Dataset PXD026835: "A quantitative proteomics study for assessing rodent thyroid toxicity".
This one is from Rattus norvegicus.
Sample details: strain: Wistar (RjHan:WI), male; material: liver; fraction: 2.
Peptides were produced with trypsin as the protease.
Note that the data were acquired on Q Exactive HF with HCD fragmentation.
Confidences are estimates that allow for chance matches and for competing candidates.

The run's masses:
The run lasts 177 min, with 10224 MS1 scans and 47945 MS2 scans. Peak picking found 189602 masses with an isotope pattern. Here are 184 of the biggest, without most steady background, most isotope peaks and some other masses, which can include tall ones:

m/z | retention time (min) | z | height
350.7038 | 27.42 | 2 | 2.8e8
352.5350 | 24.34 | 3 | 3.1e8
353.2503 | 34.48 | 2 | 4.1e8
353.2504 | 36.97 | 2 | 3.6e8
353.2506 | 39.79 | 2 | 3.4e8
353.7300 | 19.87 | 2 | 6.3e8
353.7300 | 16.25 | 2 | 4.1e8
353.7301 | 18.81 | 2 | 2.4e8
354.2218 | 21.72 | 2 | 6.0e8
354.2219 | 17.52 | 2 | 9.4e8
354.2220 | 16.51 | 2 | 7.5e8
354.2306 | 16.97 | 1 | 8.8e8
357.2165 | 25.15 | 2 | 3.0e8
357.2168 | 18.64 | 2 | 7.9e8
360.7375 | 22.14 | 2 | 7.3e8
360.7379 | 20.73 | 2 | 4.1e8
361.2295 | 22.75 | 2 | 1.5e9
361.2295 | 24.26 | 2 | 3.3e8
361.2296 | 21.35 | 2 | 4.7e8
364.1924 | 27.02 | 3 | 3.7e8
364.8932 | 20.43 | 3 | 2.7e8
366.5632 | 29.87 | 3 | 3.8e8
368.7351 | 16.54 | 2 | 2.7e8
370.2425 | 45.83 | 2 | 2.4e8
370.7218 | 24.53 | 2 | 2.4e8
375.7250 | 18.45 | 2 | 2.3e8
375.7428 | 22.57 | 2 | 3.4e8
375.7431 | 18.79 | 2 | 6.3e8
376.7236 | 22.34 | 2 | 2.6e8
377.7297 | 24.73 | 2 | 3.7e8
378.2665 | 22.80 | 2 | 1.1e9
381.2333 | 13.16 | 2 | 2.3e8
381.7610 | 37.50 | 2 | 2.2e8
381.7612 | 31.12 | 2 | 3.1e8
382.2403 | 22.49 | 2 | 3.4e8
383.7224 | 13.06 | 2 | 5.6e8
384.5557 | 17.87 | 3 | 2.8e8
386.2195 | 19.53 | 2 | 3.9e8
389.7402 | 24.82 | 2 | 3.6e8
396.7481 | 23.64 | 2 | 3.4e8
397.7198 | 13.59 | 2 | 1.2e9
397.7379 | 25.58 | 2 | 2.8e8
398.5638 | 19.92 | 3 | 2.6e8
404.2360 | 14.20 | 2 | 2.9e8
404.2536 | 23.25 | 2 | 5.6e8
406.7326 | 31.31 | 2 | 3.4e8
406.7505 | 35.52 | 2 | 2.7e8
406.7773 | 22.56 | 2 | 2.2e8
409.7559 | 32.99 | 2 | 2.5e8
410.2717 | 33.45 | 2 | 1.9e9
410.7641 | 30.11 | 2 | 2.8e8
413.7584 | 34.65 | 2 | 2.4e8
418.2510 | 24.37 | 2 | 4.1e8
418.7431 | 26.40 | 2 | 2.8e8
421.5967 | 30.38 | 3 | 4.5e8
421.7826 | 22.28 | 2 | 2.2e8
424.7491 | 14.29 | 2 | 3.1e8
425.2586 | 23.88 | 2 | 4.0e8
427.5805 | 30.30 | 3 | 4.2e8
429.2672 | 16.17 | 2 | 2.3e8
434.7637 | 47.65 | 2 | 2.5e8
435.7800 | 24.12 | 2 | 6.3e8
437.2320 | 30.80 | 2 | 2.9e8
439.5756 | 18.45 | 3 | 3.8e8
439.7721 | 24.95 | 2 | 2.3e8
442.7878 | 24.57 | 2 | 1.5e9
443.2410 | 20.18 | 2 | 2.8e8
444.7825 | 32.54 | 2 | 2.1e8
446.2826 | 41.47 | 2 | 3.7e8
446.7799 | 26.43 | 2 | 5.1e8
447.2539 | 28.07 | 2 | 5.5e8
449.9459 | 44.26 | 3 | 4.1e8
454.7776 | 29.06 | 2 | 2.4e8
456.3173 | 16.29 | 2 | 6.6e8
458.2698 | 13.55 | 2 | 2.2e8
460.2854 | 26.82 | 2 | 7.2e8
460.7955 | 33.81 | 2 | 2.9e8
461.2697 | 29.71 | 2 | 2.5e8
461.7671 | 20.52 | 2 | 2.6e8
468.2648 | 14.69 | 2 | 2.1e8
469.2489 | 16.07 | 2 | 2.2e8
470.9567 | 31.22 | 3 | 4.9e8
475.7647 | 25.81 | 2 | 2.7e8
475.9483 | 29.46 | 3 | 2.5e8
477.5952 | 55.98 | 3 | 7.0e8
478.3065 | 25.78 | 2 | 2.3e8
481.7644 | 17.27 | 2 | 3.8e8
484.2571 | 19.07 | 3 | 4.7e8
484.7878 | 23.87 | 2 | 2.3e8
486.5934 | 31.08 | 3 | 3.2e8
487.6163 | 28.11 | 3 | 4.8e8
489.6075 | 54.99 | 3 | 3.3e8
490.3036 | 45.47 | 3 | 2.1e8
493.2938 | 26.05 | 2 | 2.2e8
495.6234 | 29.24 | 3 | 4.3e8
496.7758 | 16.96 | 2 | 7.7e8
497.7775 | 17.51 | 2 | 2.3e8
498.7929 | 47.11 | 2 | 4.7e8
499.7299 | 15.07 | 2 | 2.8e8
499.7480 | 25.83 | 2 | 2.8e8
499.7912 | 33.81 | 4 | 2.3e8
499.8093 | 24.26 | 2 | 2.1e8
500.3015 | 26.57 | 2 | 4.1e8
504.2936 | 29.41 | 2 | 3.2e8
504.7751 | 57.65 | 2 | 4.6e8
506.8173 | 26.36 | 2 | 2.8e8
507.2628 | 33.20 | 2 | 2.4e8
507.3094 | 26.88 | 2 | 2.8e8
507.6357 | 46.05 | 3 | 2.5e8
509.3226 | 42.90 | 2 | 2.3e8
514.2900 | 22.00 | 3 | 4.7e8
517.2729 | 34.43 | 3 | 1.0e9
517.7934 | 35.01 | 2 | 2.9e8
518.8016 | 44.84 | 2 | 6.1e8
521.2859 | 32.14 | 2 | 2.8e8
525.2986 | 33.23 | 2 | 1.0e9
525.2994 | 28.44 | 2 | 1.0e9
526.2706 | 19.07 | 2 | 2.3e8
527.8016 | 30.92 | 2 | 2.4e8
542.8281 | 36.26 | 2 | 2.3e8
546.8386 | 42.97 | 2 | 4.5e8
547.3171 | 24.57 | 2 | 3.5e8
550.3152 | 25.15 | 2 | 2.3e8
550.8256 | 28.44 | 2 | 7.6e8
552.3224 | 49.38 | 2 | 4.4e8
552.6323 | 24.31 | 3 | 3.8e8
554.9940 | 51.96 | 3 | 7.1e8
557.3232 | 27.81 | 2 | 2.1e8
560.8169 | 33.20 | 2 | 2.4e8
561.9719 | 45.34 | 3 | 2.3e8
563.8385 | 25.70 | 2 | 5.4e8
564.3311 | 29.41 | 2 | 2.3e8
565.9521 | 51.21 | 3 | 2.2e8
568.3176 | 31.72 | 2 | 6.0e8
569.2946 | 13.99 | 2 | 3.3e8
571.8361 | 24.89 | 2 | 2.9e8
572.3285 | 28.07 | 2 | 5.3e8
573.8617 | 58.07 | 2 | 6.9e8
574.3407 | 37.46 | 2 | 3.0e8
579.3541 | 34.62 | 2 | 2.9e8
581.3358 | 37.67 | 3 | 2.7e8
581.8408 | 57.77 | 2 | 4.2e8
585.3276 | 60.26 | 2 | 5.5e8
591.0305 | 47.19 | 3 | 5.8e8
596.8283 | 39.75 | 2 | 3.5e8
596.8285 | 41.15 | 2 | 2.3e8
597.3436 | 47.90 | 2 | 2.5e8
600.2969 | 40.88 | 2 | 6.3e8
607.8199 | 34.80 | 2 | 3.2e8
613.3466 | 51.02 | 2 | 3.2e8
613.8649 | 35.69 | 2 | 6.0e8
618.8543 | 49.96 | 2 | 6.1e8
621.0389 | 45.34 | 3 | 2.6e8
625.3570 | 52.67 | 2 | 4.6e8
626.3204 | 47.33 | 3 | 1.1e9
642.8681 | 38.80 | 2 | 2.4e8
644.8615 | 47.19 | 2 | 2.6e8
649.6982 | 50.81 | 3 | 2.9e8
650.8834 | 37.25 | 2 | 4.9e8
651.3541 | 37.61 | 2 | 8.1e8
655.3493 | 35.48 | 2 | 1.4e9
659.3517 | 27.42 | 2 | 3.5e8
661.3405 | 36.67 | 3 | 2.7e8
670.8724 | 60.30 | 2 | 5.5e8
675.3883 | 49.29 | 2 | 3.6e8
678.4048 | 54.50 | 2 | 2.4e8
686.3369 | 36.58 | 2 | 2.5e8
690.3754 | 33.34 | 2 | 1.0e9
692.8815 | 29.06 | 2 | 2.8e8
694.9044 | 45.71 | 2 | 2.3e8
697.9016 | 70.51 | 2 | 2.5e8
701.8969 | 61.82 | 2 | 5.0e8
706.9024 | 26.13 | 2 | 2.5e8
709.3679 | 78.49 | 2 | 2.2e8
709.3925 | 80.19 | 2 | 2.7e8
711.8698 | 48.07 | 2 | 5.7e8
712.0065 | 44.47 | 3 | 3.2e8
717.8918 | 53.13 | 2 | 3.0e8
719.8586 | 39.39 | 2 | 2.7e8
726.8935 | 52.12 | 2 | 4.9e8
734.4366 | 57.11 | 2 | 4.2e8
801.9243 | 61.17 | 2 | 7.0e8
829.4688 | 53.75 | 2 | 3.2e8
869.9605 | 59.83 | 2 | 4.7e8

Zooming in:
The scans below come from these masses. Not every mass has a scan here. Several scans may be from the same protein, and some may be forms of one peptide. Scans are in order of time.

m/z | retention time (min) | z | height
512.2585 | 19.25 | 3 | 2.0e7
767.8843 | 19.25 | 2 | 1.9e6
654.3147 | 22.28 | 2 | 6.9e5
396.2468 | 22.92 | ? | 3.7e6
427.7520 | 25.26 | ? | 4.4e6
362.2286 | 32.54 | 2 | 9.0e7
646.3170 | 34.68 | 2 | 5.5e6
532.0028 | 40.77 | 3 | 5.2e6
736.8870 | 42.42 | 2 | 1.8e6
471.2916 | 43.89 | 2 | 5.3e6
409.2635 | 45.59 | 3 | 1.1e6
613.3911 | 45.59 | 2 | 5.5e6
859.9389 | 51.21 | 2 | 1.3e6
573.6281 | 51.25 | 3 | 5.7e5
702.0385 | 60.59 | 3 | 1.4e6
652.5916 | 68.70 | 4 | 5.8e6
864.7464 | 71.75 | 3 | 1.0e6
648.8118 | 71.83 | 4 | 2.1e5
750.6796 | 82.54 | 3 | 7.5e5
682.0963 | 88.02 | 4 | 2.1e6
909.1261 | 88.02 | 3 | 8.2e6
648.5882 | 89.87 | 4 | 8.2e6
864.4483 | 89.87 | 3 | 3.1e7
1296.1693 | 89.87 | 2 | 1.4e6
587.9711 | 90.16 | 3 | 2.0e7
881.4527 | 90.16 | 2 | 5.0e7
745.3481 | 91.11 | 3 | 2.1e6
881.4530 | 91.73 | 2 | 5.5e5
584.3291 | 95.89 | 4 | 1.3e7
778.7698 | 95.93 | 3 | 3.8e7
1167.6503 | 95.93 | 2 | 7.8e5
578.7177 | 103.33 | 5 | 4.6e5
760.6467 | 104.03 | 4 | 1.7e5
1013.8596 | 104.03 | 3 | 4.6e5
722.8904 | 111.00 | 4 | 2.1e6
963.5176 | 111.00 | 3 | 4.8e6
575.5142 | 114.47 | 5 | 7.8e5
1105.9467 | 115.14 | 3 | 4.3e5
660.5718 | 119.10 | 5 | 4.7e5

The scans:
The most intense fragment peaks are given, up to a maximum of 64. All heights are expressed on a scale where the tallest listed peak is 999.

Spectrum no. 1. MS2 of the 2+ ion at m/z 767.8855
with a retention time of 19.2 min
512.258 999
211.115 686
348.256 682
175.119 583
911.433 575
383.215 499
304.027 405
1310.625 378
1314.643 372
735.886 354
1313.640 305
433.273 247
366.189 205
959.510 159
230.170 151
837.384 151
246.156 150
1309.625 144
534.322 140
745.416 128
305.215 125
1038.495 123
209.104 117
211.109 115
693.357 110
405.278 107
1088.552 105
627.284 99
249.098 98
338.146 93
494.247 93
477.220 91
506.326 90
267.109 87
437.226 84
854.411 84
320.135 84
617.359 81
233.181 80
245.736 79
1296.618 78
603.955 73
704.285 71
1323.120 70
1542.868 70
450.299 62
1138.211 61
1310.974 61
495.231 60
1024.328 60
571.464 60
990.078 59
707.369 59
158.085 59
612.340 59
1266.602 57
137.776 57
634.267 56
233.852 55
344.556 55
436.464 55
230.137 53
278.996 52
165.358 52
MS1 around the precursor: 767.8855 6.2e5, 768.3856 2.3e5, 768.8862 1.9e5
Assigned peaks:
175.12,y1
246.16,y2
305.22,tag ion
320.14,internal-EHA-H2O
338.15,internal-EHA
366.19,y3-NH3
383.22,y3
405.28,a1
433.27,b1
494.25,y4-H2O
495.23,y4-NH3
506.33,a2
512.26,y4
534.32,b2
617.36,b3-CH4SO
627.28,y5
735.89,precursor-CH4SO 2+
745.42,b4-CH4SO
837.38,y7-NH3
854.41,y7
959.51,b6-CH4SO
1038.50,y9-CH4SO
1088.55,b7-CH4SO
Top hit: [+304.2071]-QTM[+15.9949]QVDEHAR, confident, 99%
Source protein: 3-ketoacyl-CoA thiolase, mitochondrial (Acaa2, P13437)

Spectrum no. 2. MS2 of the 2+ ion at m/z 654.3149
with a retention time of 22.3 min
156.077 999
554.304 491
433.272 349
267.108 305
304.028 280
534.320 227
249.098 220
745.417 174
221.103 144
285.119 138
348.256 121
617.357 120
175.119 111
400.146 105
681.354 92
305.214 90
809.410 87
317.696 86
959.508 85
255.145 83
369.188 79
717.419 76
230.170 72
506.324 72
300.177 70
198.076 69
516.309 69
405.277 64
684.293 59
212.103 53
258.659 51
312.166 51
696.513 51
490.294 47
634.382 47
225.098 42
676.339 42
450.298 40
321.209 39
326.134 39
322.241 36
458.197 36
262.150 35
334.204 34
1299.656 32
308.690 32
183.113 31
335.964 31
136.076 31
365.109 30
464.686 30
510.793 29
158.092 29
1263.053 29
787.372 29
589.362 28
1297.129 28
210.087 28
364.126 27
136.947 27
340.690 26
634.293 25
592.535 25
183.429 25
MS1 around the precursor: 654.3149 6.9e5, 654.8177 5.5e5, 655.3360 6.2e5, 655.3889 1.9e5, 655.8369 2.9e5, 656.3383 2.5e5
Compared with scan 1, this peptide measures about 227.14 Da lighter. Recurring here: scan 1's b1 and b2. Shifted by that mass: scan 1's y3 to 156.08 (y1 here), y4 to 285.12 (y2 here), y5 to 400.15 (y3 here).
Assigned peaks:
156.08,y1
267.11,y2-H2O
285.12,y2
305.21,tag ion
400.15,y3
405.28,a1
433.27,b1
506.32,a2
516.31,b2-H2O
534.32,b2
617.36,b3-CH4SO
681.35,b3
745.42,b4-CH4SO
809.41,b4
959.51,b6-CH4SO
Top hit: [+304.2071]-QTM[+15.9949]QVDEH, confident, 99%
Source protein: 3-ketoacyl-CoA thiolase, mitochondrial (Acaa2, P13437)

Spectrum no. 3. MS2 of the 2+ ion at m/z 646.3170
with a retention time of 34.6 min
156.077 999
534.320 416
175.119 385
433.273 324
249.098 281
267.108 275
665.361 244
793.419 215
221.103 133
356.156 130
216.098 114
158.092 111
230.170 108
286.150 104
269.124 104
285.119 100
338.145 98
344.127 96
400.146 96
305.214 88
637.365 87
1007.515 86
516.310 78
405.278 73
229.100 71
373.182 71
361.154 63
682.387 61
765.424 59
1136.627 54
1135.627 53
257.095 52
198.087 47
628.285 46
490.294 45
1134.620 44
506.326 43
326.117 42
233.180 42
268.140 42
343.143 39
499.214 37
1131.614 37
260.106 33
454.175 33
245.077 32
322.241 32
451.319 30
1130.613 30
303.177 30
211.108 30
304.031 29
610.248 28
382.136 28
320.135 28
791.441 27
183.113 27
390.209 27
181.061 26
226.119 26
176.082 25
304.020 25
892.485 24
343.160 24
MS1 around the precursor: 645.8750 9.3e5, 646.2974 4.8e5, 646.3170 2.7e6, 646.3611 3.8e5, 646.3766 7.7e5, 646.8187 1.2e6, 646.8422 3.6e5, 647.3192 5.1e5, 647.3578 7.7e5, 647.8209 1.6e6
Against scan 2, the neutral mass is about 16.00 Da lighter. The peaks in common include scan 2's b1, b2, y1, y2 and y3. Shifted by that mass: that scan's b3 to 665.36, b4 to 793.42.
Assigned peaks:
156.08,y1
245.08,internal-DE
260.11,internal-MQ
267.11,y2-H2O
285.12,y2
305.21,tag ion
343.14,internal-TMQ-H2O
343.16,internal-QVD
361.15,internal-TMQ
382.14,y3-H2O
400.15,y3
405.28,a1
433.27,b1
499.21,y4
506.33,a2
516.31,b2-H2O
534.32,b2
610.25,y5-NH3
637.37,a3
665.36,b3
765.42,a4
793.42,b4
892.49,b5
1007.52,b6
Top hit: [+304.2071]-QTMQVDEH, confident, 99%
Source protein: 3-ketoacyl-CoA thiolase, mitochondrial (Acaa2, P13437)

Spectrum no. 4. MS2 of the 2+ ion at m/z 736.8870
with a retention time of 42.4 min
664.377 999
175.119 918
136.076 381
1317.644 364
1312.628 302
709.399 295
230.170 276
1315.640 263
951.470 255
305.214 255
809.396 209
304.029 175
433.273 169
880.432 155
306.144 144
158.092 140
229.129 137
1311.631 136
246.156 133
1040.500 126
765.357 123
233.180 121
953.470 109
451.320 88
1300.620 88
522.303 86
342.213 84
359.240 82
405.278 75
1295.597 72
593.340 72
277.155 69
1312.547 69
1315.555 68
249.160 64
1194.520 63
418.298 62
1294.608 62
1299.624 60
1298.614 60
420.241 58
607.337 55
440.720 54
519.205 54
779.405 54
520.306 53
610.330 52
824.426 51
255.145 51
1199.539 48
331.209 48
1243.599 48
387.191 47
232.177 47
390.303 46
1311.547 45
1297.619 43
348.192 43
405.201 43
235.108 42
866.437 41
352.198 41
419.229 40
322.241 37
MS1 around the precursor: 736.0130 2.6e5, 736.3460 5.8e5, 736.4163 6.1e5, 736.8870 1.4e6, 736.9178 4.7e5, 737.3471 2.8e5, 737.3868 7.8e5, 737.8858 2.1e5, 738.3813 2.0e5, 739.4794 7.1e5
Assigned peaks:
136.08,immonium Y
158.09,y1-NH3
175.12,y1
229.13,y2-NH3
235.11,internal-AY
246.16,y2
249.16,internal-YL-CO
277.16,internal-YL
305.21,tag ion
306.14,internal-AAY
342.21,y3-NH3
348.19,internal-AYL
359.24,y3
405.28,a1
419.23,internal-AAYL
433.27,b1
520.31,b2
522.30,y4
593.34,y5
607.34,b3
664.38,y6
779.41,y7
809.40,b5
866.44,y8
880.43,b6
951.47,b7
953.47,y9
1040.50,y10
Top hit: [+304.2071]-QSSSDAAYLAR, confident, 99%
Source protein: 3-ketoacyl-CoA thiolase, mitochondrial (Acaa2, P13437)

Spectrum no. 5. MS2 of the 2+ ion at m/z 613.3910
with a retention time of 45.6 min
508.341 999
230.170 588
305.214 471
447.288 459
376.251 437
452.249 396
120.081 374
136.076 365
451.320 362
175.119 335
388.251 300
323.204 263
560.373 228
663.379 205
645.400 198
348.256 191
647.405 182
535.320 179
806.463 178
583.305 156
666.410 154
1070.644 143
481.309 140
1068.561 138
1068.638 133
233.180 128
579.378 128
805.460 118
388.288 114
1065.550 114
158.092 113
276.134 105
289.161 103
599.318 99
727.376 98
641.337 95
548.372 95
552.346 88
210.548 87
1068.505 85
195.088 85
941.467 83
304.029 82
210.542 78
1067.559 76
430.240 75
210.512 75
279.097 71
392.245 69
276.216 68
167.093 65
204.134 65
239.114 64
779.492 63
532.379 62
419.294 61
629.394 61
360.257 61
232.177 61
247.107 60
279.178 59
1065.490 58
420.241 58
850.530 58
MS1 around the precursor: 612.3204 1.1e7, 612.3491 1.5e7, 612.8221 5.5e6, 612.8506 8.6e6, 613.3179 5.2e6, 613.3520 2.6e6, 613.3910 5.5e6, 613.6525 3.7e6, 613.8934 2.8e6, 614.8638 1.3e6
Assigned peaks:
305.21,tag ion
348.26,a1
376.25,b1
419.29,a2
447.29,b2
451.32,y1
508.34,y2
532.38,a3
560.37,b3
579.38,y3
629.39,b4-H2O
647.41,b4
666.41,y4
779.49,y5
850.53,y6
Top hit: [+304.2071]-AALSAGK[+304.2071], confident, 99%
Source protein: 3-ketoacyl-CoA thiolase, mitochondrial (Acaa2, P13437)

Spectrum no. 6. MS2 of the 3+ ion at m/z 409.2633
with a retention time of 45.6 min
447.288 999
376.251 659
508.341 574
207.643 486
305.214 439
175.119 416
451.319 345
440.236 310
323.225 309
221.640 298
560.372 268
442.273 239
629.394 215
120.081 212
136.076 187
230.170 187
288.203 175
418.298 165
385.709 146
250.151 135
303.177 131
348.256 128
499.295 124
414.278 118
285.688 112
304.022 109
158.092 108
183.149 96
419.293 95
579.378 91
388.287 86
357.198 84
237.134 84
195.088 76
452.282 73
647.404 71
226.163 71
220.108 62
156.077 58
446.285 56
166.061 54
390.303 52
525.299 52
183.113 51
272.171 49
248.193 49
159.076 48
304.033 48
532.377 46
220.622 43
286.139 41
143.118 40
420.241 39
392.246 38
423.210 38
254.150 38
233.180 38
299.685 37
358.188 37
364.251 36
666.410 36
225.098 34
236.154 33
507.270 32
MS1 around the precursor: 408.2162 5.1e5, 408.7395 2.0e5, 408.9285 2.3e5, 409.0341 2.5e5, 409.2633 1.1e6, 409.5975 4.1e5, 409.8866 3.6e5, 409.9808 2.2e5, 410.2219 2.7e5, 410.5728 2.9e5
The same neutral mass as scan 5, in a different charge state and at about the same time. Shared peaks include that scan's b1, b2, b3, b4, y1, y2, y3 and y4.
Assigned peaks:
226.16,y1 2+
305.21,tag ion
348.26,a1
376.25,b1
419.29,a2
447.29,b2
451.32,y1
508.34,y2
532.38,a3
560.37,b3
579.38,y3
629.39,b4-H2O
647.40,b4
666.41,y4
Top hit: [+304.2071]-AALSAGK[+304.2071], confident, 99%
Source protein: 3-ketoacyl-CoA thiolase, mitochondrial (Acaa2, P13437)

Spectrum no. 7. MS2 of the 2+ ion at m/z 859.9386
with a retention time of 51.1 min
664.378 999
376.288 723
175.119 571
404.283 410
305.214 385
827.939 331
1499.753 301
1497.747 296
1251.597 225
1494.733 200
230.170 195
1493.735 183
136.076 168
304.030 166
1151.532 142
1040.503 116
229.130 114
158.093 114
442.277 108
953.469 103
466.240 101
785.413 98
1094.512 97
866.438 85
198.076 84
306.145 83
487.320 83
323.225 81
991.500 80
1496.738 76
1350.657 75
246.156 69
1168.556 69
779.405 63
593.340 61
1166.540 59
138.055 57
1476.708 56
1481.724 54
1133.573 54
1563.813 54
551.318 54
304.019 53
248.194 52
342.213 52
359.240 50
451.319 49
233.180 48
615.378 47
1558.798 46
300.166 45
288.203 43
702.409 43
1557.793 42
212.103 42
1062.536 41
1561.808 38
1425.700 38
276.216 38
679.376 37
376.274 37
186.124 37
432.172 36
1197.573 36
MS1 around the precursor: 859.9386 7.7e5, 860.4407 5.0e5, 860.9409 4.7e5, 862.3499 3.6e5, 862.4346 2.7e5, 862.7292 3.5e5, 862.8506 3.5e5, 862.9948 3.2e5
Against scan 4, the neutral mass is about 246.10 Da heavier. Recurring here: scan 4's y2, y3, y5, y6, y7, y8, y9 and y10. Moved by the same mass: scan 4's b1 to 679.38 (b3 here), b7 to 1197.57 (b9 here).
Assigned peaks:
136.08,immonium Y
158.09,y1-NH3
175.12,y1
229.13,y2-NH3
246.16,y2
305.21,tag ion
306.15,internal-AAY
342.21,y3-NH3
359.24,y3
376.29,a1
404.28,b1
487.32,b2-CH4SO
551.32,b2
593.34,y5
615.38,b3-CH4SO
664.38,y6
679.38,b3
702.41,b4-CH4SO
779.41,y7
827.94,precursor-CH4SO 2+
866.44,y8
953.47,y9
991.50,b7-CH4SO
1040.50,y10
1062.54,b8-CH4SO
1133.57,b9-CH4SO
1151.53,y11-NH3
1168.56,y11
1197.57,b9
1251.60,y12-CH4SO
Top hit: [+304.2071]-VM[+15.9949]QSSSDAAYLAR, confident, 99%
Source protein: 3-ketoacyl-CoA thiolase, mitochondrial (Acaa2, P13437)

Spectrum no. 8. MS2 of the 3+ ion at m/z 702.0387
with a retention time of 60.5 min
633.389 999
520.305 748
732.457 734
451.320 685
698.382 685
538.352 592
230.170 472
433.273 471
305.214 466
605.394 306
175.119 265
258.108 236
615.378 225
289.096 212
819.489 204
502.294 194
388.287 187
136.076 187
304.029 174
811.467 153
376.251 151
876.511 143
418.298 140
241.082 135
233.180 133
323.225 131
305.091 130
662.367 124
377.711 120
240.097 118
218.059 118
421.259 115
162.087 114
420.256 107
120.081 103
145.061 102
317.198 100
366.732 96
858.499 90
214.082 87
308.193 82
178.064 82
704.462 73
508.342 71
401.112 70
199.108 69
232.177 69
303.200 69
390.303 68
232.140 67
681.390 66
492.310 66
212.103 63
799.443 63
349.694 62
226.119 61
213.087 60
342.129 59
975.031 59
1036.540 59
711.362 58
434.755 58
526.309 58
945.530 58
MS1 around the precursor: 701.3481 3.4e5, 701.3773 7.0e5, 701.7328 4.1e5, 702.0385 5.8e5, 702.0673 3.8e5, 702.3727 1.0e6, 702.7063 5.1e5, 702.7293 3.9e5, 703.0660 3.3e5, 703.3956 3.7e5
Assigned peaks:
145.06,internal-SG
218.06,internal-GC[+57.0215]
240.10,internal-QE-H2O
258.11,internal-QE
289.10,internal-C[+57.0215]Q
305.09,internal-SGC[+57.0215]
305.21,tag ion
349.69,y3 2+
433.27,b1
451.32,y1
492.31,a2
502.29,b2-H2O
520.31,b2
538.35,y2
605.39,a3
615.38,b3-H2O
633.39,b3
698.38,y3
704.46,a4
732.46,b4
811.47,y4
819.49,b5
858.50,b6-H2O
876.51,b6
1036.54,b7
Top hit: [+304.2071]-QSIVSGC[+57.0215]QEIC[+57.0215]SK[+304.2071], confident, 99%
Source protein: 3-ketoacyl-CoA thiolase, mitochondrial (Acaa2, P13437)

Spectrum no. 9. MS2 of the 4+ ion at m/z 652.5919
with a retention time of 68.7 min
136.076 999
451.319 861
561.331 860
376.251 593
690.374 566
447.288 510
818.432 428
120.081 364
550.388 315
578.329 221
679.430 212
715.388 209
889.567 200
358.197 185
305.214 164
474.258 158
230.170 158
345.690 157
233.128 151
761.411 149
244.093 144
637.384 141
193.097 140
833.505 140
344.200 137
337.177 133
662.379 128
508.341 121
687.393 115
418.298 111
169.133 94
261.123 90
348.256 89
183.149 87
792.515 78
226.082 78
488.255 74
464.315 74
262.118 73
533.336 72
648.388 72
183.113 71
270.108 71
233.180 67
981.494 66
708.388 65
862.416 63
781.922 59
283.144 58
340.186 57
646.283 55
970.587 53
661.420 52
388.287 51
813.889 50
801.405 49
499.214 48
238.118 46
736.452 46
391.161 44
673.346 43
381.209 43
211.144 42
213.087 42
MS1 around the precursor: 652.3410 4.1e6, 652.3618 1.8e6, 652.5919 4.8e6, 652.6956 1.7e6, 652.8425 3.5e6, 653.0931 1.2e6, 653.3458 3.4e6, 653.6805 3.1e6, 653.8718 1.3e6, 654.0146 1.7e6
Assigned peaks:
120.08,immonium F
136.08,immonium Y
183.15,internal-PI-CO
211.14,internal-PI
226.08,internal-NE-H2O
244.09,internal-NE
262.12,internal-FN
305.21,tag ion
340.19,internal-PIE
348.26,a1
376.25,b1
391.16,internal-FNE
447.29,b2
451.32,y1
533.34,a3
550.39,y2
561.33,b3
661.42,y3-H2O
662.38,a4
673.35,b4-NH3
679.43,y3
690.37,b4
761.41,b5
792.52,y4
801.41,b6-NH3
818.43,b6
889.57,y5
981.49,b7
Top hit: [+304.2071]-AANEAGYFNEEM[+15.9949]APIEVK[+304.2071], fairly confident, 90%
Source protein: 3-ketoacyl-CoA thiolase, mitochondrial (Acaa2, P13437)

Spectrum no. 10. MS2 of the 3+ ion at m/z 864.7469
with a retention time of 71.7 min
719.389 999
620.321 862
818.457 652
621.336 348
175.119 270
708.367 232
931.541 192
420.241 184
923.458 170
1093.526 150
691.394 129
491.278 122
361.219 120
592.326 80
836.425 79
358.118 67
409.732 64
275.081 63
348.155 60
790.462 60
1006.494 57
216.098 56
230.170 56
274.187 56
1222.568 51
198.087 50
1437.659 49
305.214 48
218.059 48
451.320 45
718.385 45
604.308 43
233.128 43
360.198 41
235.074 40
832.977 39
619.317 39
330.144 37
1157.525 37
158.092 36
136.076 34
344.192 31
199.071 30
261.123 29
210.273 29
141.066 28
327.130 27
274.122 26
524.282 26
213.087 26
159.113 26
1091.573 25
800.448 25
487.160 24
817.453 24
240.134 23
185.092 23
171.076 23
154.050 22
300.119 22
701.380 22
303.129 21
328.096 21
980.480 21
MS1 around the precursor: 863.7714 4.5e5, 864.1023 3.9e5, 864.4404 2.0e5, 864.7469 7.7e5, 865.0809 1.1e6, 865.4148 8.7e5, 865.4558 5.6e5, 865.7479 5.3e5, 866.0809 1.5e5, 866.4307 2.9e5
Assigned peaks:
136.08,immonium Y
158.09,y1-NH3
175.12,y1
185.09,internal-SP
198.09,internal-SQ-H2O
216.10,internal-SQ
218.06,internal-C[+57.0215]G
233.13,internal-PY-CO
235.07,internal-SM[+15.9949]
261.12,internal-PY
274.12,internal-LC[+57.0215]
274.19,y2
275.08,internal-C[+57.0215]GG
303.13,internal-SQS
305.21,tag ion
330.14,internal-SPY-H2O
344.19,y3-NH3
348.16,internal-SPY
361.22,y3
420.24,b1
491.28,b2
524.28,y4
592.33,a3
604.31,y5-NH3
620.32,b3
621.34,y5
691.39,a4
701.38,b4-H2O
708.37,y6
719.39,b4
790.46,a5
800.45,b5-H2O
818.46,b5
836.43,y7
923.46,y8
931.54,b6
1006.49,y9-CH4SO
1091.57,b7
1093.53,y10-CH4SO
1157.53,y10
1222.57,y11-CH4SO
1437.66,y14-CH4SO
Top hit: [+304.2071]-DAEVVLC[+57.0215]GGTESM[+15.9949]SQSPYSVR, confident, 99%
Source protein: 3-ketoacyl-CoA thiolase, mitochondrial (Acaa2, P13437)

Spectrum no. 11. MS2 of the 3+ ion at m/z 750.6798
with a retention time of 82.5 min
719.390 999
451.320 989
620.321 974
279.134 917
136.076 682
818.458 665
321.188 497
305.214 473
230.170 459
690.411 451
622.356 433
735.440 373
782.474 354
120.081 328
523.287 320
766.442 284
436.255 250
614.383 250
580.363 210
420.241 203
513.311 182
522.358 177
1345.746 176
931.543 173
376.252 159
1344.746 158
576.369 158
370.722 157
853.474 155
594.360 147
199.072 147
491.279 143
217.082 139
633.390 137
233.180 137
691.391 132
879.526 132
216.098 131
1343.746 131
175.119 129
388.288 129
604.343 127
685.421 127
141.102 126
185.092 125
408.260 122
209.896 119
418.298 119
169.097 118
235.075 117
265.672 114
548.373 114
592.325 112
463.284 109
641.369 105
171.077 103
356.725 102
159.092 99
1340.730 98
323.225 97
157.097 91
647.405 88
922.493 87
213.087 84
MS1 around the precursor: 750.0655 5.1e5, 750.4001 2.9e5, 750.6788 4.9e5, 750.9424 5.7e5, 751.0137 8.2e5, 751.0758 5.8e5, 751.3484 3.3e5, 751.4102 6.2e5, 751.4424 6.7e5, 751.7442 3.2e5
Against scan 10, this peptide measures about 342.20 Da lighter. The peaks in common include that scan's b1, b2, b3, b4, b5 and b6. Shifted by that mass: scan 10's y5 to 279.13 (y2 here).
Assigned peaks:
136.08,immonium Y
216.10,internal-GGT
279.13,y2
305.21,tag ion
420.24,b1
463.28,a2
491.28,b2
592.33,a3
620.32,b3
691.39,a4
719.39,b4
818.46,b5
931.54,b6
Top hit: [+304.2071]-DAEVVLC[+57.0215]GGTESM[+15.9949]SQSPY, fairly confident, 85%; else anything else, doubtful, 15%
Source protein: 3-ketoacyl-CoA thiolase, mitochondrial (Acaa2, P13437)

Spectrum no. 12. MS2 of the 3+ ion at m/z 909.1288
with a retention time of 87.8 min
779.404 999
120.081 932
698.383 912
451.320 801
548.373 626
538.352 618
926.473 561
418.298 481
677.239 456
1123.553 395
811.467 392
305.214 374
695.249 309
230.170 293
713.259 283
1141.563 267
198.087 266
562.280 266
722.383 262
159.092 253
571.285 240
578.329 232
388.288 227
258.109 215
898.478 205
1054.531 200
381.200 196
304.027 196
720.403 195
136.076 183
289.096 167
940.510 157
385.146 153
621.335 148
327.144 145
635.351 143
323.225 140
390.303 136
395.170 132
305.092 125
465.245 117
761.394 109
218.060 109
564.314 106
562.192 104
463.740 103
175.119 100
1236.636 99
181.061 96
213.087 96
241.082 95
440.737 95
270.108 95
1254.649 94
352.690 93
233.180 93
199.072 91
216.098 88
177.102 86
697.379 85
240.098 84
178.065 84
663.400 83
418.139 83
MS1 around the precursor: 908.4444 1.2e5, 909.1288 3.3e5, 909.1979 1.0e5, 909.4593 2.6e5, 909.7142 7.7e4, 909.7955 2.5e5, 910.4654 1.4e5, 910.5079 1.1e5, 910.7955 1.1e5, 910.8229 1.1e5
Compared with scan 8, the neutral mass is about 621.27 Da heavier. Shared peaks include scan 8's y1, y2, y3 and y4. Moved by the same mass: scan 8's b1 to 1054.53 (b7 here), b2 to 1141.56 (b8 here), b3 to 1254.65 (b9 here).
Assigned peaks:
120.08,immonium F
198.09,internal-QS-H2O
216.10,internal-QS
218.06,internal-C[+57.0215]G
240.10,internal-QE-H2O
258.11,internal-QE
289.10,internal-C[+57.0215]Q
305.09,internal-C[+57.0215]GS
305.21,tag ion
390.30,a1
418.14,internal-C[+57.0215]QE
418.30,b1
451.32,y1
538.35,y2
578.33,b2
635.35,b3
698.38,y3
722.38,b4
761.39,b5-H2O
779.40,b5
811.47,y4
898.48,a6
926.47,b6
940.51,y5
1054.53,b7
1123.55,b8-H2O
1141.56,b8
1236.64,b9-H2O
1254.65,b9
Top hit: [+304.2071]-LC[+57.0215]GSGFQSIVSGC[+57.0215]QEIC[+57.0215]SK[+304.2071], confident, 99%
Source protein: 3-ketoacyl-CoA thiolase, mitochondrial (Acaa2, P13437)

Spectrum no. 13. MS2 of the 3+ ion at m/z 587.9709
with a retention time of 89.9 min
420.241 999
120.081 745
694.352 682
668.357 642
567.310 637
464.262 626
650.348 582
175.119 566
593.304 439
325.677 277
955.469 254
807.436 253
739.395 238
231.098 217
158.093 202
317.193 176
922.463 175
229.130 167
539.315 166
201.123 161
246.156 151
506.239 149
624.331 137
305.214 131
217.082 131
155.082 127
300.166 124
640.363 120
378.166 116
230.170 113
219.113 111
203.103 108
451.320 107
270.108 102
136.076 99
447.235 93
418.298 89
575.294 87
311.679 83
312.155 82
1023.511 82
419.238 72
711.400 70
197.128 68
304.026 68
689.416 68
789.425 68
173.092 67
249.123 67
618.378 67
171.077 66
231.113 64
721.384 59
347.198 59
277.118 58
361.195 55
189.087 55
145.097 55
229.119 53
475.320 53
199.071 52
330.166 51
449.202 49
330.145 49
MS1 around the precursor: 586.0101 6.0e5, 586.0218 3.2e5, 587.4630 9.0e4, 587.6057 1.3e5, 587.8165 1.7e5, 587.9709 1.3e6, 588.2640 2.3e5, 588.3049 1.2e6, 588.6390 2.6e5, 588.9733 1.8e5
Assigned peaks:
120.08,immonium F
145.10,internal-TA-CO
155.08,internal-TA-H2O
158.09,y1-NH3
173.09,internal-TA
175.12,y1
189.09,internal-TD-CO
199.07,internal-TD-H2O
201.12,internal-DL-CO
203.10,internal-TE-CO
217.08,internal-TD
219.11,internal-FA
229.12,internal-DL
229.13,y2-NH3
231.10,internal-TE
231.11,internal-FT-H2O
246.16,y2
249.12,internal-FT
277.12,internal-EF
300.17,y3-NH3
305.21,tag ion
312.16,internal-TDL-H2O
317.19,y3
330.17,internal-TDL
378.17,internal-TEF
420.24,b1
447.24,y4-NH3
449.20,internal-TEFA
464.26,y4
539.32,a2
567.31,b2
575.29,y5-H2O
593.30,y5
640.36,a3
650.35,b3-H2O
668.36,b3
694.35,y6
711.40,a4
721.38,b4-H2O
739.40,b4
789.43,y7-H2O
807.44,y7
922.46,y8
955.47,b6
1023.51,y9
Top hit: [+304.2071]-DFTATDLTEFAAR, confident, 99%
Source protein: 3-ketoacyl-CoA thiolase, mitochondrial (Acaa2, P13437)

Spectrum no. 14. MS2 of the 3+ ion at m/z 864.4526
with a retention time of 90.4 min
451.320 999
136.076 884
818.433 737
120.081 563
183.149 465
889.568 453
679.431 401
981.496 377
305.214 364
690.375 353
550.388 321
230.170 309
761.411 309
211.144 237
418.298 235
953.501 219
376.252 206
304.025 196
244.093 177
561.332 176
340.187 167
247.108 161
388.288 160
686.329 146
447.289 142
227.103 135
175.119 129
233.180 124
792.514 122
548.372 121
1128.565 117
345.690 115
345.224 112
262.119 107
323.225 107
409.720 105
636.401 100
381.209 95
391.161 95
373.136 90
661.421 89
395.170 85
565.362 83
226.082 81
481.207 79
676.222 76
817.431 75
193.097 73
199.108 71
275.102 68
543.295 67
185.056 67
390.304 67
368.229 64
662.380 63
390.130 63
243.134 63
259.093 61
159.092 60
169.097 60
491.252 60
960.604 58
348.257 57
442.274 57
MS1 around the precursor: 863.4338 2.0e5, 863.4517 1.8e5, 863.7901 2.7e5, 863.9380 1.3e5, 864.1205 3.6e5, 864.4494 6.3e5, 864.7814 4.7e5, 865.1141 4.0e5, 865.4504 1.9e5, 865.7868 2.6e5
Compared with scan 9, the neutral mass is about 16.00 Da lighter. The peaks in common include scan 9's b5, b6, b7, y1, y2, y3, y4 and y5.
Assigned peaks:
120.08,immonium F
136.08,immonium Y
169.10,internal-AP
183.15,internal-PI-CO
211.14,internal-PI
226.08,internal-NE-H2O
243.13,internal-IE
244.09,internal-NE
259.09,internal-EE
262.12,internal-FN
305.21,tag ion
340.19,internal-PIE
348.26,a1
373.14,internal-NEE
376.25,b1
390.13,internal-EEM
391.16,internal-FNE
447.29,b2
451.32,y1
550.39,y2
561.33,b3
661.42,y3-H2O
662.38,a4
679.43,y3
690.38,b4
761.41,b5
792.51,y4
818.43,b6
889.57,y5
953.50,a7
960.60,y6
981.50,b7
1128.57,b8
Top hit: [+304.2071]-AANEAGYFNEEMAPIEVK[+304.2071], confident, 99%
Source protein: 3-ketoacyl-CoA thiolase, mitochondrial (Acaa2, P13437)

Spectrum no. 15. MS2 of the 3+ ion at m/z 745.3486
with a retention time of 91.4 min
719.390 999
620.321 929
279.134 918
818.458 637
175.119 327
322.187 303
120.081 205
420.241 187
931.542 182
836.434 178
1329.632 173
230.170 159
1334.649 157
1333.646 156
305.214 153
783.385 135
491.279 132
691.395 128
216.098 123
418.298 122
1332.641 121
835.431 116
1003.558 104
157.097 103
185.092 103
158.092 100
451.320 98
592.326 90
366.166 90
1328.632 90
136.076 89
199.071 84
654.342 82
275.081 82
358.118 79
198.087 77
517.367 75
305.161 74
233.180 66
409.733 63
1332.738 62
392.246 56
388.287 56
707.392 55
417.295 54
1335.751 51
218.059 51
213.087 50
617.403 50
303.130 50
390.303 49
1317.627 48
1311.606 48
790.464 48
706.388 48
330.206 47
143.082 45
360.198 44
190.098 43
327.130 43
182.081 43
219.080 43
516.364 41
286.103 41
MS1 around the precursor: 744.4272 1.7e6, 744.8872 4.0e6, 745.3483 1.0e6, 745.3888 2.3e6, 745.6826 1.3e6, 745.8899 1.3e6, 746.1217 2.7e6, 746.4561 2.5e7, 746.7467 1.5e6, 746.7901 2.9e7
Relative to scan 11, the neutral mass is about 15.99 Da lighter. Shared peaks include that scan's b1, b2, b3, b4, b5, b6 and y2.
Assigned peaks:
136.08,immonium Y
157.10,internal-SP-CO
182.08,y1
185.09,internal-SP
198.09,internal-SQ-H2O
216.10,internal-SQ
218.06,internal-C[+57.0215]G
219.08,internal-SM
275.08,internal-C[+57.0215]GG
279.13,y2
303.13,internal-SQS
305.21,tag ion
366.17,y3
392.25,a1
420.24,b1
491.28,b2
592.33,a3
620.32,b3
691.40,a4
719.39,b4
790.46,a5
818.46,b5
931.54,b6
Top hit: [+304.2071]-DAEVVLC[+57.0215]GGTESMSQSPY, confident, 99%
Source protein: 3-ketoacyl-CoA thiolase, mitochondrial (Acaa2, P13437)

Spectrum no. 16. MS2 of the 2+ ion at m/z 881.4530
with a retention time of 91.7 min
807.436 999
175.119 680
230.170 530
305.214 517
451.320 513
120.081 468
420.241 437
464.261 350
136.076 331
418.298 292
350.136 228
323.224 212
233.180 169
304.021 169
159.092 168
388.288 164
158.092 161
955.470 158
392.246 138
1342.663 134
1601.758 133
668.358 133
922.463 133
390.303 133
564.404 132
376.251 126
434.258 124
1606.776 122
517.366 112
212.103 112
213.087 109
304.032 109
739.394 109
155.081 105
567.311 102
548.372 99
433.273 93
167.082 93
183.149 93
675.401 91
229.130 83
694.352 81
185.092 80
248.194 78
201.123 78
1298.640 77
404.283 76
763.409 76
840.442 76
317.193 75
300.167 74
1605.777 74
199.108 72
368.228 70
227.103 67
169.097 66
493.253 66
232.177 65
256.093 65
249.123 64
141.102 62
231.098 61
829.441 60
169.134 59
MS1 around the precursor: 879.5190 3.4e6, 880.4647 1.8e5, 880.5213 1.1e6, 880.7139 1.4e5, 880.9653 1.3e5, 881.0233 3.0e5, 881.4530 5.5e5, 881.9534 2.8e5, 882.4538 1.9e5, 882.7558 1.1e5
The same neutral mass as scan 13, in a different charge state, but 2 min later. Shared peaks include that scan's b4, b6, y1, y3, y4, y6, y7 and y8.
Assigned peaks:
120.08,immonium F
158.09,y1-NH3
175.12,y1
213.09,internal-TE-H2O
229.13,y2-NH3
231.10,internal-TE
249.12,internal-FT
300.17,y3-NH3
305.21,tag ion
317.19,y3
392.25,a1
420.24,b1
464.26,y4
567.31,b2
668.36,b3
694.35,y6
739.39,b4
807.44,y7
840.44,b5
922.46,y8
955.47,b6
1298.64,b9
1342.66,y12
Top hit: [+304.2071]-DFTATDLTEFAAR, confident, 99%
Source protein: 3-ketoacyl-CoA thiolase, mitochondrial (Acaa2, P13437)

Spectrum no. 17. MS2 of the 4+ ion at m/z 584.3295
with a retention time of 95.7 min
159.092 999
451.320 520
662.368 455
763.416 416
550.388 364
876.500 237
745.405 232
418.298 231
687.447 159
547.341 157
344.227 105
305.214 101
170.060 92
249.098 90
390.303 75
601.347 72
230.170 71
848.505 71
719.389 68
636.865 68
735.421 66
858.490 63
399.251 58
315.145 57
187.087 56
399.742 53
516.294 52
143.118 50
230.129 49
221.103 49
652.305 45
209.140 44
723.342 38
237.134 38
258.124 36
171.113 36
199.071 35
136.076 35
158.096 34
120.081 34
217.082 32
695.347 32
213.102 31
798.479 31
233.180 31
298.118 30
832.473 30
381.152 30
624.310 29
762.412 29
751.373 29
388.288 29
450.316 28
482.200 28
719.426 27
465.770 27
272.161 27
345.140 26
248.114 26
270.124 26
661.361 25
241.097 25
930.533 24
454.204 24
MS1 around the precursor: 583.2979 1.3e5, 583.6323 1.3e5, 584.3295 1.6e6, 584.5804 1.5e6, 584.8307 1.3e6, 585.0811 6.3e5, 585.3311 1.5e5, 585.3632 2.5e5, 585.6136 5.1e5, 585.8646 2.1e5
Assigned peaks:
143.12,internal-GL-CO
159.09,immonium W
171.11,internal-GL
199.07,internal-DT-H2O
209.14,internal-HV-CO
217.08,internal-DT
230.13,internal-WA-CO
237.13,internal-HV
258.12,internal-WA
272.16,internal-GLT
305.21,tag ion
315.15,internal-WAG
344.23,y3 2+
345.14,internal-TDQ
381.15,internal-DQH
390.30,a1
399.74,y4-NH3 2+
418.30,b1
451.32,y1
465.77,y5 2+
482.20,internal-TDQH
516.29,y6 2+
547.34,b2
550.39,y2
601.35,y8 2+
636.87,y9 2+
662.37,b3
687.45,y3
735.42,a4
745.41,b4-H2O
763.42,b4
798.48,y4-NH3
848.51,a5
858.49,b5-H2O
876.50,b5
930.53,y5
Top hit: [+304.2071]-LEDTLWAGLTDQHVK[+304.2071], confident, 99%
Source protein: 3-ketoacyl-CoA thiolase, mitochondrial (Acaa2, P13437)

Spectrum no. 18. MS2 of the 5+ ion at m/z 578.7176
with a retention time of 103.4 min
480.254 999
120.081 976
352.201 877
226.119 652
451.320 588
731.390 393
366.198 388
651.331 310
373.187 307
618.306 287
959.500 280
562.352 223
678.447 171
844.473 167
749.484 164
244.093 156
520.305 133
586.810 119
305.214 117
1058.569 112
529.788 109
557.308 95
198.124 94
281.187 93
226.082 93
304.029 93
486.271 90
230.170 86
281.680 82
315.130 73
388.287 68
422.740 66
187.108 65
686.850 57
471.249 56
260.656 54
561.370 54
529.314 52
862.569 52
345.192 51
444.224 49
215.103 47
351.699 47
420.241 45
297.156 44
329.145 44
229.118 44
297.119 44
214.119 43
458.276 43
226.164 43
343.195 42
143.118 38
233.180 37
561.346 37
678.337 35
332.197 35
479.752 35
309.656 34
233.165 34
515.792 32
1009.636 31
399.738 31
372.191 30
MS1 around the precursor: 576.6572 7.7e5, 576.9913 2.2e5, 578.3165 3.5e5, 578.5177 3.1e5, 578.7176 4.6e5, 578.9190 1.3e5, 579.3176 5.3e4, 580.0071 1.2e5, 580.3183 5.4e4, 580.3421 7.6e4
Assigned peaks:
120.08,immonium F
226.16,y1 2+
281.68,y2-NH3 2+
297.12,internal-NEA-H2O
297.16,internal-APQ
305.21,tag ion
315.13,internal-NEA
329.15,internal-DVN
332.20,internal-FLA
373.19,internal-PQF
420.24,b1
444.22,internal-FAPQ
451.32,y1
486.27,internal-PQFL
557.31,internal-PQFLA
561.37,y2-H2O
562.35,y2-NH3
618.31,b3-CH4SO
678.45,y3
731.39,b4-CH4SO
749.48,y4
844.47,b5-CH4SO
862.57,y5
959.50,b6-CH4SO
1009.64,y6
1058.57,b7-CH4SO
Top hit: [+304.2071]-DM[+15.9949]DLIDVNEAFAPQFLAVQK[+304.2071] picked at isotope +1, tentative, 55%; else anything else, tentative, 45%
Source protein: 3-ketoacyl-CoA thiolase, mitochondrial (Acaa2, P13437), if the peptide is right

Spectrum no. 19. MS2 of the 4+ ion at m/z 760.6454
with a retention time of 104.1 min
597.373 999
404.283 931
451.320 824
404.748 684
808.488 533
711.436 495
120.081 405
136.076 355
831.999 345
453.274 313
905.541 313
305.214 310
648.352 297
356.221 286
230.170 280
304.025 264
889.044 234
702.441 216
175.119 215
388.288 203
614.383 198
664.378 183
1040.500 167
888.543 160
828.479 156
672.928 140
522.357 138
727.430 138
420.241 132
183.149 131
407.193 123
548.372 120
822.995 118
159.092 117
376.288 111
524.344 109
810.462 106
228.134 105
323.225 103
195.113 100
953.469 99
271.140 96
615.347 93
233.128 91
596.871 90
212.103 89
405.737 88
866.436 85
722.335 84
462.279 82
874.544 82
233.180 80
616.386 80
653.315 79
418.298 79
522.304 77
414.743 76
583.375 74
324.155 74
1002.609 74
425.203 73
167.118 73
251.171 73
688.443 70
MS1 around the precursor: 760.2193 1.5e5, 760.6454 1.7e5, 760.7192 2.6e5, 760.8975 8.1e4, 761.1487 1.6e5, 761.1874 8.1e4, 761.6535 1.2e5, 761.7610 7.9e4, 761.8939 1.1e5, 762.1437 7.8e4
Relative to scan 7, this peptide measures about 1320.69 Da heavier. Shared peaks include that scan's b1, y1, y6, y8, y9 and y10.
Assigned peaks:
136.08,immonium Y
175.12,y1
271.14,internal-VGN
305.21,tag ion
324.16,internal-PPE
376.29,a1
404.28,b1
425.20,internal-PPET
522.30,y4
653.32,internal-PPETID
664.38,y6
727.43,b4
810.46,b5-H2O
828.48,b5
866.44,y8
953.47,y9
1040.50,y10
Top hit: [+304.2071]-VPPETIDSVIVGNVM[+15.9949]QSSSDAAYLAR, fairly confident, 90%
Source protein: 3-ketoacyl-CoA thiolase, mitochondrial (Acaa2, P13437)

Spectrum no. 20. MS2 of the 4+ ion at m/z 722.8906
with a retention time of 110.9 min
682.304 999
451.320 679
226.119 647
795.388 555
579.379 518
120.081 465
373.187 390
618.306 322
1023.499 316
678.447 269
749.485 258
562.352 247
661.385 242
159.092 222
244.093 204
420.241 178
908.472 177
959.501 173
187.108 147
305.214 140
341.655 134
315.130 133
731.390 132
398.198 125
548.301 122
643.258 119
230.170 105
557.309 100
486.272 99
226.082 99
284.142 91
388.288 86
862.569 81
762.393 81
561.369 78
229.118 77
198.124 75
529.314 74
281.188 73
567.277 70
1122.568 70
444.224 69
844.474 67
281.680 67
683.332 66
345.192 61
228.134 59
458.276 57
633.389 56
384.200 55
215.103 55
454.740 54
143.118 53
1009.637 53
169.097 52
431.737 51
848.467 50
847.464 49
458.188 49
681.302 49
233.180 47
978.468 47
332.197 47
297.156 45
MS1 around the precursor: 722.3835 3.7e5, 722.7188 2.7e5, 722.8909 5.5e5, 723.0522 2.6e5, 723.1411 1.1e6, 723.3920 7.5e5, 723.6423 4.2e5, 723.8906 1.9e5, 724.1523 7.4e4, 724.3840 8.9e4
Assigned peaks:
120.08,immonium F
169.10,internal-AP
187.11,internal-DV-CO
198.12,internal-PQ-CO
215.10,internal-DV
226.08,internal-NE-H2O
226.12,internal-PQ
228.13,internal-VQ
229.12,internal-DL
244.09,internal-NE
281.68,y2-NH3 2+
297.16,internal-APQ
305.21,tag ion
315.13,internal-NEA
332.20,internal-FLA
373.19,internal-PQF
420.24,b1
444.22,internal-FAPQ
451.32,y1
458.19,internal-DVNE
486.27,internal-PQFL
557.31,internal-PQFLA
561.37,y2-H2O
562.35,y2-NH3
567.28,b2
579.38,y2
618.31,b3-CH4SO
678.45,y3
682.30,b3
731.39,b4-CH4SO
749.49,y4
795.39,b4
844.47,b5-CH4SO
862.57,y5
908.47,b5
959.50,b6-CH4SO
1009.64,y6
1023.50,b6
1122.57,b7
Top hit: [+304.2071]-DM[+15.9949]DLIDVNEAFAPQFLAVQK[+304.2071], confident, 99%
Source protein: 3-ketoacyl-CoA thiolase, mitochondrial (Acaa2, P13437)

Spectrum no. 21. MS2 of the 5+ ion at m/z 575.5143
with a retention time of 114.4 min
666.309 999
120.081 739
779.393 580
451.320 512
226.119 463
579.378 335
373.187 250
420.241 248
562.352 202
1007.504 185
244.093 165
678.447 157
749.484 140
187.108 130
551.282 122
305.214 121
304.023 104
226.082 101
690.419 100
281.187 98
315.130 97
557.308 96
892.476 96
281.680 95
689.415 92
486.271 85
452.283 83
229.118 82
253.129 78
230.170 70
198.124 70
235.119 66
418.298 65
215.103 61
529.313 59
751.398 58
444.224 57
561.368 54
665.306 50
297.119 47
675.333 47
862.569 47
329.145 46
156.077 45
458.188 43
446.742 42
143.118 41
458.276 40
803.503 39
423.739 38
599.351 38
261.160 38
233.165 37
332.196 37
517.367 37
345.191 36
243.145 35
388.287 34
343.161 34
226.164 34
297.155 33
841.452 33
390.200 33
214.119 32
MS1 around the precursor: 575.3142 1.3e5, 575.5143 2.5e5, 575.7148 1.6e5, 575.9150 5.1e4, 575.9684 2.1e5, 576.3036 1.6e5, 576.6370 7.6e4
Assigned peaks:
120.08,immonium F
187.11,internal-DV-CO
198.12,internal-PQ-CO
214.12,internal-VN
215.10,internal-DV
226.08,internal-NE-H2O
226.12,internal-PQ
226.16,y1 2+
229.12,internal-DL
233.17,internal-FL-CO
244.09,internal-NE
261.16,internal-FL
281.68,y2-NH3 2+
297.12,internal-NEA-H2O
297.16,internal-APQ
305.21,tag ion
315.13,internal-NEA
329.15,internal-DVN
332.20,internal-FLA
343.16,internal-VNE
373.19,internal-PQF
420.24,b1
444.22,internal-FAPQ
451.32,y1
458.19,internal-DVNE
486.27,internal-PQFL
551.28,b2
557.31,internal-PQFLA
561.37,y2-H2O
562.35,y2-NH3
579.38,y2
666.31,b3
678.45,y3
749.48,y4
751.40,a4
779.39,b4
862.57,y5
892.48,b5
1007.50,b6
Top hit: [+304.2071]-DMDLIDVNEAFAPQFLAVQK[+304.2071] picked at isotope +1, confident, 98%
Source protein: 3-ketoacyl-CoA thiolase, mitochondrial (Acaa2, P13437)

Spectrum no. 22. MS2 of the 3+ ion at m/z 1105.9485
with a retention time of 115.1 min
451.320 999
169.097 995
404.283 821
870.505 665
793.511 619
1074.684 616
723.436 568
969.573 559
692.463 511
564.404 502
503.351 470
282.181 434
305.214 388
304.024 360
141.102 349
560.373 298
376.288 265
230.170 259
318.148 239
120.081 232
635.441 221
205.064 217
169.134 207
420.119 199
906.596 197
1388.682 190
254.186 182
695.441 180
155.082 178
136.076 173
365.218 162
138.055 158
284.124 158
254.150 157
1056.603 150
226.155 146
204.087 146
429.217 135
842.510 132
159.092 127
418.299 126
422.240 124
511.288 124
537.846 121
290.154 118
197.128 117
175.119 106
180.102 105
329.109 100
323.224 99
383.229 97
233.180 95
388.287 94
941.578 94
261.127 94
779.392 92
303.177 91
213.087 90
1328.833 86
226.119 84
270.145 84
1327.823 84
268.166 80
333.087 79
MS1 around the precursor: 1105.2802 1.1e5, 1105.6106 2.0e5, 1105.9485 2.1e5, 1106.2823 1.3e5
Assigned peaks:
120.08,immonium F
136.08,immonium Y
141.10,internal-PA-CO
155.08,internal-GP
169.10,internal-PA
169.13,internal-PV-CO
197.13,internal-PV
205.06,internal-M[+15.9949]G
213.09,internal-DP
254.15,internal-GPV
261.13,internal-IM[+15.9949]
268.17,internal-IGP
282.18,internal-PAI
284.12,internal-DPA
305.21,tag ion
318.15,internal-IM[+15.9949]G
333.09,internal-GC[+57.0215]D
365.22,internal-PVPA
376.29,a1
383.23,internal-PAIT
404.28,b1
420.12,internal-SGC[+57.0215]D
429.22,internal-PAIM[+15.9949]
451.32,y1
503.35,b2
511.29,internal-PAITGA
537.85,y8 2+
560.37,b3
564.40,y2
635.44,y3
692.46,y4
695.44,a4
723.44,b4
793.51,y5
842.51,a5
870.51,b5
906.60,y6
941.58,a6
969.57,b6
1056.60,b7
1074.68,y8
1327.82,y11
1328.83,y11 M+1
1388.68,b10
Top hit: [+304.2071]-VVGYFVSGC[+57.0215]DPAIM[+15.9949]GIGPVPAITGALK[+304.2071] picked at isotope +2, confident, 99%
Source protein: 3-ketoacyl-CoA thiolase, mitochondrial (Acaa2, P13437)

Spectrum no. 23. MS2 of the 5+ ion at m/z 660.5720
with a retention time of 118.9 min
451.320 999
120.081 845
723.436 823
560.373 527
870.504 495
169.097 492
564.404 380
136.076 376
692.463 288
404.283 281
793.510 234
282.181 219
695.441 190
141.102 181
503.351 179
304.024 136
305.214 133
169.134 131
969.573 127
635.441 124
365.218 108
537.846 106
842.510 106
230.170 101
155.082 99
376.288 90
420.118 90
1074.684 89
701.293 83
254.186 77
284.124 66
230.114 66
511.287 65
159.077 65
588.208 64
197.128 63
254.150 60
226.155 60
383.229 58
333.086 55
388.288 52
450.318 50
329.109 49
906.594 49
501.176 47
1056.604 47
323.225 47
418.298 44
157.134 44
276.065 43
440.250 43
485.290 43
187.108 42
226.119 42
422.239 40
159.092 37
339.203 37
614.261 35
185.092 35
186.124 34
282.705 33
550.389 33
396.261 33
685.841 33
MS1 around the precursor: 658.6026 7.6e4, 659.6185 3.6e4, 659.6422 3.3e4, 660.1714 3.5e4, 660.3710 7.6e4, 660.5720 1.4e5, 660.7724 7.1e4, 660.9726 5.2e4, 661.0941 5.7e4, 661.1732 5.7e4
Assigned peaks:
120.08,immonium F
136.08,immonium Y
141.10,internal-PA-CO
155.08,internal-GP
159.08,internal-TG
169.10,internal-PA
169.13,internal-PV-CO
187.11,internal-VS
197.13,internal-PV
230.11,internal-TGA
254.15,internal-GPV
276.07,internal-C[+57.0215]D
282.18,internal-PAI
282.71,y2 2+
284.12,internal-DPA
305.21,tag ion
333.09,internal-GC[+57.0215]D
365.22,internal-PVPA
376.29,a1
383.23,internal-PAIT
404.28,b1
420.12,internal-SGC[+57.0215]D
440.25,internal-PAITG
451.32,y1
503.35,b2
511.29,internal-PAITGA
537.85,y8 2+
560.37,b3
564.40,y2
635.44,y3
692.46,y4
695.44,a4
723.44,b4
793.51,y5
842.51,a5
870.50,b5
906.59,y6
969.57,b6
1056.60,b7
1074.68,y8
Top hit: [+304.2071]-VVGYFVSGC[+57.0215]DPAIMGIGPVPAITGALK[+304.2071] picked at isotope +1, confident, 99%
Source protein: 3-ketoacyl-CoA thiolase, mitochondrial (Acaa2, P13437)

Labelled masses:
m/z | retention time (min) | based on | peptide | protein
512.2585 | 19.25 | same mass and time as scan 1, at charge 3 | [+304.2071]-QTM[+15.9949]QVDEHAR | Acaa2
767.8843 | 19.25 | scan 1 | [+304.2071]-QTM[+15.9949]QVDEHAR | Acaa2
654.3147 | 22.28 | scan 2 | [+304.2071]-QTM[+15.9949]QVDEH | Acaa2
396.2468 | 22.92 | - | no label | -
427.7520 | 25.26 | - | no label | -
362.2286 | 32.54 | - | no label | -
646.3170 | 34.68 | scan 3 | [+304.2071]-QTMQVDEH | Acaa2
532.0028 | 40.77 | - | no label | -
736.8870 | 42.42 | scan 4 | [+304.2071]-QSSSDAAYLAR | Acaa2
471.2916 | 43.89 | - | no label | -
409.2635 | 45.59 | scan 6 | [+304.2071]-AALSAGK[+304.2071] | Acaa2
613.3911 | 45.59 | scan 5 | [+304.2071]-AALSAGK[+304.2071] | Acaa2
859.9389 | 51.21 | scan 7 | [+304.2071]-VM[+15.9949]QSSSDAAYLAR | Acaa2
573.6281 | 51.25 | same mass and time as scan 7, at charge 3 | [+304.2071]-VM[+15.9949]QSSSDAAYLAR | Acaa2
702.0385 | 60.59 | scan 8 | [+304.2071]-QSIVSGC[+57.0215]QEIC[+57.0215]SK[+304.2071] | Acaa2
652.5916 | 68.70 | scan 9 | [+304.2071]-AANEAGYFNEEM[+15.9949]APIEVK[+304.2071] | Acaa2
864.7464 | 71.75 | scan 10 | [+304.2071]-DAEVVLC[+57.0215]GGTESM[+15.9949]SQSPYSVR | Acaa2
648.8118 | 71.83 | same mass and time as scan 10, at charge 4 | [+304.2071]-DAEVVLC[+57.0215]GGTESM[+15.9949]SQSPYSVR | Acaa2
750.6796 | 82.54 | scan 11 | [+304.2071]-DAEVVLC[+57.0215]GGTESM[+15.9949]SQSPY | Acaa2
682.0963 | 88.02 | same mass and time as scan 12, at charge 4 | [+304.2071]-LC[+57.0215]GSGFQSIVSGC[+57.0215]QEIC[+57.0215]SK[+304.2071] | Acaa2
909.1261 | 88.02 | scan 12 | [+304.2071]-LC[+57.0215]GSGFQSIVSGC[+57.0215]QEIC[+57.0215]SK[+304.2071] | Acaa2
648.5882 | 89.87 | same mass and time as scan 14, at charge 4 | [+304.2071]-AANEAGYFNEEMAPIEVK[+304.2071] | Acaa2
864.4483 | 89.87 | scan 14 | [+304.2071]-AANEAGYFNEEMAPIEVK[+304.2071] | Acaa2
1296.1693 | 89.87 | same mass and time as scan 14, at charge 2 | [+304.2071]-AANEAGYFNEEMAPIEVK[+304.2071] | Acaa2
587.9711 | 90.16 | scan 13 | [+304.2071]-DFTATDLTEFAAR | Acaa2
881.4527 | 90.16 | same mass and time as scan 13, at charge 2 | [+304.2071]-DFTATDLTEFAAR | Acaa2
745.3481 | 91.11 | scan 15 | [+304.2071]-DAEVVLC[+57.0215]GGTESMSQSPY | Acaa2
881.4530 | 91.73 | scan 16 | [+304.2071]-DFTATDLTEFAAR | Acaa2
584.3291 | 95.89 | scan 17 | [+304.2071]-LEDTLWAGLTDQHVK[+304.2071] | Acaa2
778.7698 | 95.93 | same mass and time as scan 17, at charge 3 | [+304.2071]-LEDTLWAGLTDQHVK[+304.2071] | Acaa2
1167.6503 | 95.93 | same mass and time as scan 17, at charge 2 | [+304.2071]-LEDTLWAGLTDQHVK[+304.2071] | Acaa2
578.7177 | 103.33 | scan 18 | [+304.2071]-DM[+15.9949]DLIDVNEAFAPQFLAVQK[+304.2071] picked at isotope +1 (uncertain) | Acaa2, if the peptide is right
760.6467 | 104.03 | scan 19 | [+304.2071]-VPPETIDSVIVGNVM[+15.9949]QSSSDAAYLAR | Acaa2
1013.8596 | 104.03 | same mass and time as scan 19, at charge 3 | [+304.2071]-VPPETIDSVIVGNVM[+15.9949]QSSSDAAYLAR | Acaa2
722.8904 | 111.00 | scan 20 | [+304.2071]-DM[+15.9949]DLIDVNEAFAPQFLAVQK[+304.2071] | Acaa2
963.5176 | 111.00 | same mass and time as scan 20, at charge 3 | [+304.2071]-DM[+15.9949]DLIDVNEAFAPQFLAVQK[+304.2071] | Acaa2
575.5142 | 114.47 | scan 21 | [+304.2071]-DMDLIDVNEAFAPQFLAVQK[+304.2071] picked at isotope +1 | Acaa2
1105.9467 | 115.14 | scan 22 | [+304.2071]-VVGYFVSGC[+57.0215]DPAIM[+15.9949]GIGPVPAITGALK[+304.2071] picked at isotope +2 | Acaa2
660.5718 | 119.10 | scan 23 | [+304.2071]-VVGYFVSGC[+57.0215]DPAIMGIGPVPAITGALK[+304.2071] picked at isotope +1 | Acaa2

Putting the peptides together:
- Scans 1, 2, 3, 4, 5, 6, 7, 8, 9, 10, 11, 12, 13, 14, 15, 16, 17, 19, 20, 21, 22 and 23: 15 peptides of 3-ketoacyl-CoA thiolase, mitochondrial (Acaa2, P13437). These scans cover residues 26-71, 91-130, 144-158, 192-209, 215-224, 279-305 and 313-332 of its 397 residues. Scan 18 may belong here too.